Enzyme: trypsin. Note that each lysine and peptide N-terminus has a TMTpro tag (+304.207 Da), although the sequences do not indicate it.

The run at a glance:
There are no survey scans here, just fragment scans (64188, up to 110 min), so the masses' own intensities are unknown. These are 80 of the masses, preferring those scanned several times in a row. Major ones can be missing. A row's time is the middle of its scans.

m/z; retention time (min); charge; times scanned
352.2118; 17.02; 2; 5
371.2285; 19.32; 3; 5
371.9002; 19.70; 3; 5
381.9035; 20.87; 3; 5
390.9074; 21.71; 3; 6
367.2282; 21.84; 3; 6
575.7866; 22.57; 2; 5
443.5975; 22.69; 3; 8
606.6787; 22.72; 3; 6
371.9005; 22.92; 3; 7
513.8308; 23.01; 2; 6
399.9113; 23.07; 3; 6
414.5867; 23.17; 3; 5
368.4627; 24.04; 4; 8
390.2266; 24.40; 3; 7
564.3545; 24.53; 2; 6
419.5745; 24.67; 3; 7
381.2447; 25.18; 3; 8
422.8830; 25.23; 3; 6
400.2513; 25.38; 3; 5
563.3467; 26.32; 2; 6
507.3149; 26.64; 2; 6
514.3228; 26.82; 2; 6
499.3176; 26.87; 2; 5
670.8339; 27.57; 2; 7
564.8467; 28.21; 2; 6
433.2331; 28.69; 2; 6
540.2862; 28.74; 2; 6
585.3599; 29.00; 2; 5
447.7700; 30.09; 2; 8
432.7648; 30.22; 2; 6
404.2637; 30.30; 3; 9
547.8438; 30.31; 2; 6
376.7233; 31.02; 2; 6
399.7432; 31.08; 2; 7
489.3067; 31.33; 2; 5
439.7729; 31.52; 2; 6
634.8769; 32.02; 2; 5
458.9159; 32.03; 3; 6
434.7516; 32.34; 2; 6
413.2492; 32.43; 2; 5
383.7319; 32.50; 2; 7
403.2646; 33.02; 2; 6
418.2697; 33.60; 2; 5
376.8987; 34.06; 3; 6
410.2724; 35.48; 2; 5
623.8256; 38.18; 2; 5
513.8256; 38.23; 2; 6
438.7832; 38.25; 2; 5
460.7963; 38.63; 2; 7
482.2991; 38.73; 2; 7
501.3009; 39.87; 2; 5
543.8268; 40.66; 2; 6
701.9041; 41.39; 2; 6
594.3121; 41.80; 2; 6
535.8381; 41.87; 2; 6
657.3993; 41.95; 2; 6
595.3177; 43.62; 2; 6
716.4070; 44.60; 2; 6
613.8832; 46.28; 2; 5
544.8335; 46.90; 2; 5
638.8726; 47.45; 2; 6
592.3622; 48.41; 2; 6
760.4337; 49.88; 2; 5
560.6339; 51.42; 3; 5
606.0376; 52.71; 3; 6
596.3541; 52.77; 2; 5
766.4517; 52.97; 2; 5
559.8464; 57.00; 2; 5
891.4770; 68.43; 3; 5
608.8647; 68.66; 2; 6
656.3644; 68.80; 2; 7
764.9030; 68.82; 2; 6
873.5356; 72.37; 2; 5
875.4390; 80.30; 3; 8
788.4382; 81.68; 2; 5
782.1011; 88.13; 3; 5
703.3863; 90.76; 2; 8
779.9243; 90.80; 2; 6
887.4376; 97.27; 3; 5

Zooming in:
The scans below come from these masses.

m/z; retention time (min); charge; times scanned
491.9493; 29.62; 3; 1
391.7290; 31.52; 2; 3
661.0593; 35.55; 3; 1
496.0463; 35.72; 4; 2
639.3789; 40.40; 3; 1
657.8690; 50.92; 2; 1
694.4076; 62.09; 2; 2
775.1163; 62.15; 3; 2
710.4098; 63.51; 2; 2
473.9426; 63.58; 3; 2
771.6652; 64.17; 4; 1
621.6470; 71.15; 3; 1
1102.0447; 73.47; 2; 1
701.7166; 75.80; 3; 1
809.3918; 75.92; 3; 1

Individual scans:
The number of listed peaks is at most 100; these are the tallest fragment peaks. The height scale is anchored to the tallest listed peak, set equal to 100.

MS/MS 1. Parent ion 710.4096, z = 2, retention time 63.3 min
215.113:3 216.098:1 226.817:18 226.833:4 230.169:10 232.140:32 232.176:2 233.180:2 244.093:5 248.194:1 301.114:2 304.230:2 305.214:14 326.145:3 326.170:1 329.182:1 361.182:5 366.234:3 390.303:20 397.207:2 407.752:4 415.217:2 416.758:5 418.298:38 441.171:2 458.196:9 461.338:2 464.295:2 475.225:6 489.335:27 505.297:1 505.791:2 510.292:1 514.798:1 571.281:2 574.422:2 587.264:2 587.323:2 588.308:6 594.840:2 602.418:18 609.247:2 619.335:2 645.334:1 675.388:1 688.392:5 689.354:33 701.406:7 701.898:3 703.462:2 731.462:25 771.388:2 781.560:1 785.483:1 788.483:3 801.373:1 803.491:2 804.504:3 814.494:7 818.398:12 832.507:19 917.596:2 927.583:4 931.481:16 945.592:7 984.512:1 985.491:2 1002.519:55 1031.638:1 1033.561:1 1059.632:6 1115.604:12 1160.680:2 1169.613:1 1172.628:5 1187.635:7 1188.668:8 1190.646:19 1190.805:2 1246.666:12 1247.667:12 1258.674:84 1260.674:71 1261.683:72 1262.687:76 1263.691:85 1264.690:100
Ranked matches:
#1 IAIETLNEGR: 99%
Ion assignments: 215.11 [y2-NH3]; 232.14 [y2]; 301.11 [int. NEG]; 305.21 [intact tag]; 329.18 [int. TLN]; 361.18 [y3]; 390.30 [a1]; 415.22 [int. AIET]; 418.30 [b1]; 458.20 [y4-NH3]; 461.34 [a2]; 475.23 [y4]; 489.34 [b2]; 571.28 [y5-NH3]; 574.42 [a3]; 588.31 [y5]; 602.42 [b3]; 689.35 [y6]; 701.41 [p-H2O²⁺]; 701.90 [p-NH3²⁺]; 703.46 [a4]; 731.46 [b4]; 801.37 [y7-NH3]; 814.49 [b5-H2O]; 818.40 [y7]; 832.51 [b5]; 917.60 [a6]; 927.58 [b6-H2O]; 931.48 [y8]; 945.59 [b6]; 984.51 [y9-H2O]; 985.49 [y9-NH3]; 1002.52 [y9]; 1031.64 [a7]; 1059.63 [b7]; 1160.68 [a8]; 1188.67 [b8]

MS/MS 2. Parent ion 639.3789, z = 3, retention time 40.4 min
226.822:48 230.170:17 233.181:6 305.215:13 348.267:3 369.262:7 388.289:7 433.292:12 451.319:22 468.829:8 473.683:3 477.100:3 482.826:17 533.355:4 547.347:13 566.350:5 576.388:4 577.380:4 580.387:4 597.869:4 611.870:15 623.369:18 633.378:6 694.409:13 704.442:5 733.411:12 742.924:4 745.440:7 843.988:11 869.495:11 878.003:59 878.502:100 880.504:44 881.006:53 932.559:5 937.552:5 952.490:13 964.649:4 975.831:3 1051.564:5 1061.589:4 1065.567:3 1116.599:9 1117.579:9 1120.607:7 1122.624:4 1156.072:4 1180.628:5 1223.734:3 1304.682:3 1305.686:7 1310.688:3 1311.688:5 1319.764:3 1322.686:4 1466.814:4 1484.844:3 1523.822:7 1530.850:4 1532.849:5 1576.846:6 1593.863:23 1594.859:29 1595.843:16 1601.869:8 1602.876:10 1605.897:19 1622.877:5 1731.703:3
Ranked matches:
#1 KQVEEAGDK: 99%
Ion assignments: 305.22 [intact tag]; 369.26 [b1²⁺]; 433.29 [b2²⁺]; 451.32 [y1]; 482.83 [b3²⁺]; 547.35 [b4²⁺]; 566.35 [y2]; 611.87 [b5²⁺]; 623.37 [y3]; 633.38 [p-H2O³⁺]; 694.41 [y4]; 733.41 [b8²⁺]; 952.49 [y6]; 964.65 [b3]; 1051.56 [y7]

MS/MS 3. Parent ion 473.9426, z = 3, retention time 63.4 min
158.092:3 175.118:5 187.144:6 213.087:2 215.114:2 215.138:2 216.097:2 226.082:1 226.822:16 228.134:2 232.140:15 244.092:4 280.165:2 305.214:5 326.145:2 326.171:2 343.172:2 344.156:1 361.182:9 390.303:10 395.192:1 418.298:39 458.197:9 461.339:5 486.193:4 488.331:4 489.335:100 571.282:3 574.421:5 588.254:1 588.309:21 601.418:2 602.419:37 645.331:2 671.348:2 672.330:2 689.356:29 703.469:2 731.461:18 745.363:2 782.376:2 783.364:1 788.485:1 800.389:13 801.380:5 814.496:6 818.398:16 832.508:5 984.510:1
The same neutral mass as scan 1, in a different charge state and at about the same time. Shared peaks include scan 1's b3, b4, b5, y2, y3, y5, y6 and y7.
Ranked matches:
#1 IAIETLNEGR: 99%
Ion assignments: 158.09 [y1-NH3]; 175.12 [y1]; 187.14 [int. TL-CO]; 215.11 [y2-NH3]; 215.14 [int. TL]; 216.10 [int. NE-CO]; 226.08 [int. NE-H2O]; 228.13 [int. LN]; 232.14 [y2]; 244.09 [int. NE]; 305.21 [intact tag]; 343.17 [y3-H2O]; 344.16 [y3-NH3]; 361.18 [y3]; 390.30 [a1]; 418.30 [b1]; 458.20 [y4-NH3]; 461.34 [a2]; 489.34 [b2]; 571.28 [y5-NH3]; 574.42 [a3]; 588.31 [y5]; 602.42 [b3]; 671.35 [y6-H2O]; 672.33 [y6-NH3]; 689.36 [y6]; 703.47 [a4]; 731.46 [b4]; 800.39 [y7-H2O]; 801.38 [y7-NH3]; 814.50 [b5-H2O]; 818.40 [y7]; 832.51 [b5]; 984.51 [y9-H2O]

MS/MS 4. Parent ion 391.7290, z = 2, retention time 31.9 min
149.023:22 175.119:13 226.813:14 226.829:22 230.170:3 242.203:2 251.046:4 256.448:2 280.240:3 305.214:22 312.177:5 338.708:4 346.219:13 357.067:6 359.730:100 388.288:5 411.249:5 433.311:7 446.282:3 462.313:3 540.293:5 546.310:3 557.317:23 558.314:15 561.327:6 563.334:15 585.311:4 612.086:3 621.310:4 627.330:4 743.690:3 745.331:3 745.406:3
Ranked matches: not identified

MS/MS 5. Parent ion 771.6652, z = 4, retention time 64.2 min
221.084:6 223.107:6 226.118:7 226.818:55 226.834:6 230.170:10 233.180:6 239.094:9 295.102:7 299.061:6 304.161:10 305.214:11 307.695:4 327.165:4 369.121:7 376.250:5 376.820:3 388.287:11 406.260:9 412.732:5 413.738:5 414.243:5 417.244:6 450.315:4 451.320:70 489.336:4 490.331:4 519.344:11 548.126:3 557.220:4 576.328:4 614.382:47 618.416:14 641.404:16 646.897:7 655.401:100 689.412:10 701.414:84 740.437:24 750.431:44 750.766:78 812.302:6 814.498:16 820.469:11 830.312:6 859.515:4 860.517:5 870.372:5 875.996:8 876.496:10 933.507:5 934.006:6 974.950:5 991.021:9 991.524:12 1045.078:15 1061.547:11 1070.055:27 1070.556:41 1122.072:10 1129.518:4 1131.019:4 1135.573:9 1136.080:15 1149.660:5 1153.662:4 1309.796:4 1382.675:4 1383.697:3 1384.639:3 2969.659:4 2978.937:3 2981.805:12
Ranked matches:
#1 TIVSDGKPQTDN(+0.98)DTGMISYK: 80%
#2 TIVSDGKPQ(+0.98)TDNDTGMISYK: 15%
Ion assignments (best match): 226.12 [int. PQ]; 305.21 [intact tag]; 307.70 [y2²⁺]; 327.17 [int. PQT]; 406.26 [b1]; 451.32 [y1]; 490.33 [int. GK]; 519.34 [b2]; 557.22 [int. PQTDN(+0.98)]; 614.38 [y2]; 618.42 [b3]; 655.40 [b7²⁺]; 701.41 [y3]; 814.50 [y4]; 820.47 [b5]; 876.00 [b11²⁺]; 876.50 [b11²⁺ iso1]; 933.51 [b12²⁺]; 934.01 [b12²⁺ iso1]; 991.02 [b13²⁺]; 991.52 [b13²⁺ iso1]; 1061.55 [b15-NH3²⁺]; 1070.06 [b15²⁺]; 1070.56 [b15²⁺ iso1]; 1135.57 [b16²⁺]; 1136.08 [b16²⁺ iso1]; 1309.80 [b7]

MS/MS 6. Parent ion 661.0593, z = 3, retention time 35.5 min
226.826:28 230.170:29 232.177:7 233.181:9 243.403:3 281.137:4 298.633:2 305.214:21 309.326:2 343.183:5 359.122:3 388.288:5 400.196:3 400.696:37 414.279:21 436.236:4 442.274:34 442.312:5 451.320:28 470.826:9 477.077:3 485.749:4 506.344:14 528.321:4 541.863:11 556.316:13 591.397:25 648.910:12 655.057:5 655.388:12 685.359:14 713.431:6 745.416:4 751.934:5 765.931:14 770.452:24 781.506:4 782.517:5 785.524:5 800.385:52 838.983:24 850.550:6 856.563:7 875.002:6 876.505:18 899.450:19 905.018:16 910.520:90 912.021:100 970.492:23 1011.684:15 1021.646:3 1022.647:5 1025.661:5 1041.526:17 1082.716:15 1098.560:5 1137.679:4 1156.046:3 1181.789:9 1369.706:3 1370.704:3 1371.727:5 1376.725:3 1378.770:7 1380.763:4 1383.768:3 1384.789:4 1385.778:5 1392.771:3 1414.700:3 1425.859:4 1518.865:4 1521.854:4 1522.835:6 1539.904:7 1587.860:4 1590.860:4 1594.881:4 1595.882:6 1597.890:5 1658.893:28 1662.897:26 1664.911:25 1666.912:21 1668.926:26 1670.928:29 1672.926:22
Ranked matches:
#1 HNEDVAAGKK: 99%
Ion assignments: 305.21 [intact tag]; 343.18 [b3²⁺]; 359.12 [int. NED]; 400.70 [b4²⁺]; 414.28 [a1]; 442.27 [b1]; 442.31 [y2²⁺]; 451.32 [y1]; 470.83 [y3²⁺]; 485.75 [b6²⁺]; 506.34 [y4²⁺]; 528.32 [a2]; 541.86 [y5²⁺]; 556.32 [b2]; 591.40 [y6²⁺]; 648.91 [y7²⁺]; 655.06 [p-H2O³⁺]; 655.39 [p-NH3³⁺]; 685.36 [b3]; 713.43 [y8²⁺]; 765.93 [b9²⁺]; 770.45 [y9²⁺]; 800.39 [b4]; 899.45 [b5]; 970.49 [b6]; 1011.68 [y4]; 1041.53 [b7]; 1082.72 [y5]; 1098.56 [b8]; 1181.79 [y6]; 1425.86 [y8]; 1539.90 [y9]

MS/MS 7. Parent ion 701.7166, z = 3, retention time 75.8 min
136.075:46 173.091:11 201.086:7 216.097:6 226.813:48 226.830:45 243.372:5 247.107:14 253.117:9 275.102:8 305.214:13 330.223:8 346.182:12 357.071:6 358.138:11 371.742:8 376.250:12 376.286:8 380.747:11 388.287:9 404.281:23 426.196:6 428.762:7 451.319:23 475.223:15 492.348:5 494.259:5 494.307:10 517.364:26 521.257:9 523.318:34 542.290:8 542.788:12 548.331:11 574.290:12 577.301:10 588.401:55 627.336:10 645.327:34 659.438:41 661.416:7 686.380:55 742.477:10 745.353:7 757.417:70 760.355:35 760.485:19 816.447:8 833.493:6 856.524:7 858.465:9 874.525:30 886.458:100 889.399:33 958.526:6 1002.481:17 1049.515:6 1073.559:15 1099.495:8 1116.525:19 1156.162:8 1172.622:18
Ranked matches:
#1 VIAATNLNLEDAVENGR: 98%
Ion assignments: 305.21 [intact tag]; 346.18 [y3]; 376.29 [a1]; 404.28 [b1]; 475.22 [y4]; 517.36 [b2]; 574.29 [y5]; 588.40 [b3]; 645.33 [y6]; 659.44 [b4]; 742.48 [b5-H2O]; 760.36 [y7]; 760.49 [b5]; 856.52 [b6-H2O]; 874.53 [b6]; 889.40 [y8]; 1002.48 [y9]; 1099.50 [y10-NH3]; 1116.53 [y10]

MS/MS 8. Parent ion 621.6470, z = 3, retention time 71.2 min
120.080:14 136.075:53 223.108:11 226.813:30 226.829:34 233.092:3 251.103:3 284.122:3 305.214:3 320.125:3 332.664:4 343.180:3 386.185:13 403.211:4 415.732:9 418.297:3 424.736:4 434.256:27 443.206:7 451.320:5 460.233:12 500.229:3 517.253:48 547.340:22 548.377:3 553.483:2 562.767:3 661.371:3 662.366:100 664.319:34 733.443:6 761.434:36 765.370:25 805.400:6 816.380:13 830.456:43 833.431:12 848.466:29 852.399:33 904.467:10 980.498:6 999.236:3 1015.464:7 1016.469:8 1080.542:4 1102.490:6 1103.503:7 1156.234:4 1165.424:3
Ranked matches:
#1 EIDVSYSTFGGPMR: 99%
Ion assignments: 120.08 [imm. F]; 136.08 [imm. Y]; 223.11 [int. SY-CO]; 233.09 [int. SY-H2O]; 251.10 [int. SY]; 305.21 [intact tag]; 332.66 [y6²⁺]; 386.19 [y3-NH3]; 403.21 [y3]; 434.26 [b1]; 443.21 [y4-NH3]; 460.23 [y4]; 500.23 [y5-NH3]; 517.25 [y5]; 547.34 [b2]; 662.37 [b3]; 664.32 [y6]; 733.44 [a4]; 761.43 [b4]; 765.37 [y7]; 830.46 [b5-H2O]; 848.47 [b5]; 852.40 [y8]; 1015.46 [y9]; 1016.47 [y9 iso1]; 1080.54 [b7-H2O]; 1102.49 [y10]; 1103.50 [y10 iso1]

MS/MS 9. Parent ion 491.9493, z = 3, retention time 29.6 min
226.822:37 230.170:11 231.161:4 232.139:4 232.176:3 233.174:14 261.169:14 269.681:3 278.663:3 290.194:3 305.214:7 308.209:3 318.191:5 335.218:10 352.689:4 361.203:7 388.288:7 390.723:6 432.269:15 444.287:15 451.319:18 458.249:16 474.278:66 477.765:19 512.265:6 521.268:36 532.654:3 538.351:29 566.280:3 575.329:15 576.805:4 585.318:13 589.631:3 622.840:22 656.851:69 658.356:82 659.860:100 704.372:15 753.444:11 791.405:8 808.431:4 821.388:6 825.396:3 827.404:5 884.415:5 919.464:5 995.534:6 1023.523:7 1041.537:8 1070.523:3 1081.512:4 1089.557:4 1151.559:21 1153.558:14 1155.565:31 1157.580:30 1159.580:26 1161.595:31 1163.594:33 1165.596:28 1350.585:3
Ranked matches:
#1 RMESQSK: 95%
Ion assignments: 231.16 [b1²⁺]; 261.17 [y2-NH3²⁺]; 269.68 [y2²⁺]; 305.21 [intact tag]; 352.69 [b3-NH3²⁺]; 361.20 [b3²⁺]; 451.32 [y1]; 512.27 [b6²⁺]; 538.35 [y2]; 575.33 [b2-NH3]; 704.37 [b3-NH3]; 753.44 [y4]; 791.41 [b4-NH3]; 808.43 [b4]; 919.46 [b5-NH3]; 1023.52 [b6]

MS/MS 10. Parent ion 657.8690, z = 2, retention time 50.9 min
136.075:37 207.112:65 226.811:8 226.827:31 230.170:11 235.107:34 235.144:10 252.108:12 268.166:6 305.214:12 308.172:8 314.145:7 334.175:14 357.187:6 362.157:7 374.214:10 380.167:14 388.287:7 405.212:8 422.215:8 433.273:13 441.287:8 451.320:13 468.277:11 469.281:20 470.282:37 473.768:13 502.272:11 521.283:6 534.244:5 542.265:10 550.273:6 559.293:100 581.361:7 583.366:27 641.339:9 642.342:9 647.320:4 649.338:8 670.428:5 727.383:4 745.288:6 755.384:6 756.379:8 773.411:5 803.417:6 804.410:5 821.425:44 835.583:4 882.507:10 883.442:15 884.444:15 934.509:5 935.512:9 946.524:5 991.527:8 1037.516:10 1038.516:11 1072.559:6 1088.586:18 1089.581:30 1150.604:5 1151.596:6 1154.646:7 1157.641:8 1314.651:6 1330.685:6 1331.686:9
Ranked matches: not identified

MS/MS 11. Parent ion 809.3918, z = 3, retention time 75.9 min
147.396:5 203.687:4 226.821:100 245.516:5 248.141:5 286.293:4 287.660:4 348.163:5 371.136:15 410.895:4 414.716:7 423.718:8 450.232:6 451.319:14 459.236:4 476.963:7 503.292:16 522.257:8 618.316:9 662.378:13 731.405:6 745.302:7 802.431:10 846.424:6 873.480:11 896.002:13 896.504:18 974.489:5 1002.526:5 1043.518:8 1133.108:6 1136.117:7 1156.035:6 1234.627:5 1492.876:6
Ranked matches:
#1 YYNTAGSMMTEAAIDGGITR: 90%
Ion assignments: 503.29 [y5]; 618.32 [y6]; 731.41 [y7]; 802.43 [y8]; 846.42 [b4]; 873.48 [y9]; 974.49 [b6]; 1002.53 [y10]; 1043.52 [b7-H2O]; 1234.63 [y12]

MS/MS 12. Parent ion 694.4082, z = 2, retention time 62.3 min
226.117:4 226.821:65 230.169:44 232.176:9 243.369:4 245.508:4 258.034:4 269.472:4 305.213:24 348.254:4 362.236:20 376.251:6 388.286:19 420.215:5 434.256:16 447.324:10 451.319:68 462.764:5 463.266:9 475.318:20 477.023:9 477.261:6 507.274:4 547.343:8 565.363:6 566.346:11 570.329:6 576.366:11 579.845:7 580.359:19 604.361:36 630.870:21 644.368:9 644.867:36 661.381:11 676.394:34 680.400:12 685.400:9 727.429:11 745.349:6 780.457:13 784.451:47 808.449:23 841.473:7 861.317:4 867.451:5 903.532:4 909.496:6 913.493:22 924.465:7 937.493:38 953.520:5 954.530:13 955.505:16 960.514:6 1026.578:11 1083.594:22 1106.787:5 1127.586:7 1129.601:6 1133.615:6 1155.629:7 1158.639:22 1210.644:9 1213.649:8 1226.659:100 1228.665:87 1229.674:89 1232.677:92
Ranked matches:
#1 GLEGFEK: 99%
Ion assignments: 305.21 [intact tag]; 362.24 [b1]; 447.32 [a2]; 451.32 [y1]; 475.32 [b2]; 576.37 [a3]; 580.36 [y2]; 604.36 [b3]; 661.38 [b4]; 685.40 [p-H2O²⁺]; 727.43 [y3]; 780.46 [a5]; 784.45 [y4]; 808.45 [b5]; 909.50 [a6]; 913.49 [y5]; 937.49 [b6]; 1026.58 [y6]

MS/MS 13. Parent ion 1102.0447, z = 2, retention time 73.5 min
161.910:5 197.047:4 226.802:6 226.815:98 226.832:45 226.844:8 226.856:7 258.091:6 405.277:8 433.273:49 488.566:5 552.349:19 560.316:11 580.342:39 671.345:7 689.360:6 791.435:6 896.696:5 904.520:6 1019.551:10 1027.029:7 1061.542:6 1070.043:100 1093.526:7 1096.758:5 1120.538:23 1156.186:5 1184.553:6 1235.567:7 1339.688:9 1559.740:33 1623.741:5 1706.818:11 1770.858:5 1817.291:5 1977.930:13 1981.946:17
Ranked matches:
#1 QFPNIDNAYM(+15.99)ELGTNR: 90%
Ion assignments: 405.28 [a1]; 433.27 [b1]; 552.35 [a2]; 560.32 [y5]; 580.34 [b2]; 671.35 [y6-H2O]; 689.36 [y6]; 791.44 [b4]; 904.52 [b5]; 1019.55 [b6]; 1070.04 [p-CH4SO²⁺]; 1093.53 [p-NH3²⁺]; 1120.54 [y10-CH4SO]; 1184.55 [y10]; 1235.57 [y11-CH4SO]; 1559.74 [y14-CH4SO]; 1623.74 [y14]; 1706.82 [y15-CH4SO]

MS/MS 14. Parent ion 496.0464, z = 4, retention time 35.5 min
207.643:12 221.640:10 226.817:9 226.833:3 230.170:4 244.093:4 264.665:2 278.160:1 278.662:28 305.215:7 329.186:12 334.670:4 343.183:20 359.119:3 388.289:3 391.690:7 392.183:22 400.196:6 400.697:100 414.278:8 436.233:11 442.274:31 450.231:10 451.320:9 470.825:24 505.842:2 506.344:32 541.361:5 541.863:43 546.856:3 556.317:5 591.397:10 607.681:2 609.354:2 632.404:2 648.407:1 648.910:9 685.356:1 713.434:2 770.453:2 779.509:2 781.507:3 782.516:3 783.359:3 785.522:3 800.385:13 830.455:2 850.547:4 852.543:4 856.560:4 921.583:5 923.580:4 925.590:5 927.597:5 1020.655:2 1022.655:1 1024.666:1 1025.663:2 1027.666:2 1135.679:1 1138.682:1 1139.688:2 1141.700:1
Same neutral mass as scan 6, at another charge and at about the same time. The peaks in common include that scan's y1, y3²⁺, y4²⁺, y5²⁺, y6²⁺, y7²⁺, y8²⁺ and y9²⁺.
Ranked matches:
#1 HNEDVAAGKK: 99%
Ion assignments: 221.64 [b1²⁺]; 244.09 [int. NE]; 278.66 [b2²⁺]; 305.22 [intact tag]; 334.67 [b3-NH3²⁺]; 343.18 [b3²⁺]; 359.12 [int. NED]; 391.69 [b4-H2O²⁺]; 392.18 [b4-NH3²⁺]; 400.70 [b4²⁺]; 414.28 [a1]; 442.27 [b1]; 450.23 [b5²⁺]; 451.32 [y1]; 470.83 [y3²⁺]; 506.34 [y4²⁺]; 541.86 [y5²⁺]; 556.32 [b2]; 591.40 [y6²⁺]; 632.40 [int. AAGK]; 648.91 [y7²⁺]; 685.36 [b3]; 713.43 [y8²⁺]; 770.45 [y9²⁺]; 783.36 [b4-NH3]; 800.39 [b4]

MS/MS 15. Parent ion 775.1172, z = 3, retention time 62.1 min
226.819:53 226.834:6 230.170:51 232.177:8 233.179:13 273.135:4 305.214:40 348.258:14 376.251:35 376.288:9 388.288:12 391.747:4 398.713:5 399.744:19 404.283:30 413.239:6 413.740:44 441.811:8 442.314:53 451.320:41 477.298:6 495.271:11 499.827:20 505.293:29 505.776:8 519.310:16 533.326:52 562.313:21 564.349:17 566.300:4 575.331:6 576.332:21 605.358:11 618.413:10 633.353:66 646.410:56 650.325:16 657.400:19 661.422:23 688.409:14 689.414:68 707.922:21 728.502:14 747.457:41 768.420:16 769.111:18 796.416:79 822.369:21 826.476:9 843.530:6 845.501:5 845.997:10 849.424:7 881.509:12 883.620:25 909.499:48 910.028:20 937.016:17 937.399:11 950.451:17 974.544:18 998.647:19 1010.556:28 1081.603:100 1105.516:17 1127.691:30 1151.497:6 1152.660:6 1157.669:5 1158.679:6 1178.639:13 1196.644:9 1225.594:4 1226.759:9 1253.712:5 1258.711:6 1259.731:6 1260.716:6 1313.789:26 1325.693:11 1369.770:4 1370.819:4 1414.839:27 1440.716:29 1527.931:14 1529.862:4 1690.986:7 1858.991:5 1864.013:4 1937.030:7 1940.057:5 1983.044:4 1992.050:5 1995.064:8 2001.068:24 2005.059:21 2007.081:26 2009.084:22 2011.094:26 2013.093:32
Ranked matches:
#1 AEGAYLTSVEDKK: 99%
Ion assignments: 305.21 [intact tag]; 348.26 [a1]; 376.25 [b1]; 442.31 [y2²⁺]; 451.32 [y1]; 477.30 [a2]; 499.83 [y3²⁺]; 505.29 [b2]; 562.31 [b3]; 564.35 [y4²⁺]; 605.36 [a4]; 633.35 [b4]; 657.40 [y6²⁺]; 707.92 [y7²⁺]; 768.42 [a5]; 769.11 [p-H2O³⁺]; 796.42 [b5]; 846.00 [y9²⁺]; 881.51 [y10²⁺]; 883.62 [y2]; 909.50 [b6]; 910.03 [y11²⁺]; 937.02 [b12²⁺]; 974.54 [y12²⁺]; 998.65 [y3]; 1010.56 [b7]; 1127.69 [y4]; 1178.64 [b9-H2O]; 1196.64 [b9]; 1226.76 [y5]; 1313.79 [y6]; 1325.69 [b10]; 1414.84 [y7]; 1440.72 [b11]; 1527.93 [y8]; 1690.99 [y9]

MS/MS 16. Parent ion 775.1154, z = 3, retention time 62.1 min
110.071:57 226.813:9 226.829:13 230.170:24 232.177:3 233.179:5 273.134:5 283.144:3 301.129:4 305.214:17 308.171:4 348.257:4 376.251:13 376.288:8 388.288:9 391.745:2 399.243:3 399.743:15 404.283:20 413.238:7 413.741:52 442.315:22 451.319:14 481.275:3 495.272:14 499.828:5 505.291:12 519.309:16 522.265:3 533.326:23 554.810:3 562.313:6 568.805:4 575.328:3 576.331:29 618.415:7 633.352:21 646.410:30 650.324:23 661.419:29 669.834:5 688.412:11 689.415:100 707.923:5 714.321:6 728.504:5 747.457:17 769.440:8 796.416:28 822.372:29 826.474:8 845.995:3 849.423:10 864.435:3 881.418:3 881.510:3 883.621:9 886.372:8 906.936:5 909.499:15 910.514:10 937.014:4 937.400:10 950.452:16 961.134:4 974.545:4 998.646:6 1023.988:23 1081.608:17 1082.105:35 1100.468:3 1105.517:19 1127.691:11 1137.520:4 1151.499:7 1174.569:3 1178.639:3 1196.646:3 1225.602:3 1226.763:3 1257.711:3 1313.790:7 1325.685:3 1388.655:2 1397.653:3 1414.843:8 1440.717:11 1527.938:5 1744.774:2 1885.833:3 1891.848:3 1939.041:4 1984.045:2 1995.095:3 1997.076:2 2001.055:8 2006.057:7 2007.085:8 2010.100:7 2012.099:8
The same precursor as scan 15 and at about the same time. Shared peaks include that scan's y4, y5, y6, y7, y7²⁺, y9²⁺, y10²⁺ and y12²⁺.
Ranked matches:
#1 AEGAYLTSVEDKK: 99%
Ion assignments: 305.21 [intact tag]; 348.26 [a1]; 376.25 [b1]; 442.32 [y2²⁺]; 451.32 [y1]; 499.83 [y3²⁺]; 505.29 [b2]; 562.31 [b3]; 633.35 [b4]; 707.92 [y7²⁺]; 769.44 [p-NH3³⁺]; 796.42 [b5]; 846.00 [y9²⁺]; 881.51 [y10²⁺]; 883.62 [y2]; 909.50 [b6]; 937.01 [b12²⁺]; 974.55 [y12²⁺]; 998.65 [y3]; 1127.69 [y4]; 1178.64 [b9-H2O]; 1196.65 [b9]; 1226.76 [y5]; 1313.79 [y6]; 1325.69 [b10]; 1414.84 [y7]; 1440.72 [b11]
Likely interfering peptide: VDGLHYFSDNKDVDGDQTYM(+15.99)R (4+), giving 519.31 [b2]; 576.33 [b3]; 689.42 [b4]; 714.32 [y5]; 826.47 [b5]; 886.37 [y7]; 1100.47 [y9]

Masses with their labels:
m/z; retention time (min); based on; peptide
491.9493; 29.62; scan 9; RMESQSK
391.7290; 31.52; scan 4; unassigned
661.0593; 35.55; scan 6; HNEDVAAGKK
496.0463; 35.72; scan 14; HNEDVAAGKK
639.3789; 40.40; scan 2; KQVEEAGDK
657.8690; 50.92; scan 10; unassigned
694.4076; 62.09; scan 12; GLEGFEK
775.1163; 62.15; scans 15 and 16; AEGAYLTSVEDKK
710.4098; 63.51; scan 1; IAIETLNEGR
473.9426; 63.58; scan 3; IAIETLNEGR
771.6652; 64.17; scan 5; TIVSDGKPQTDN(+0.98)DTGMISYK (site uncertain)
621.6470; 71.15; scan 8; EIDVSYSTFGGPMR
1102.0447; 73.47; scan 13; QFPNIDNAYM(+15.99)ELGTNR
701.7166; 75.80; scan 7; VIAATNLNLEDAVENGR
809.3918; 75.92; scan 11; YYNTAGSMMTEAAIDGGITR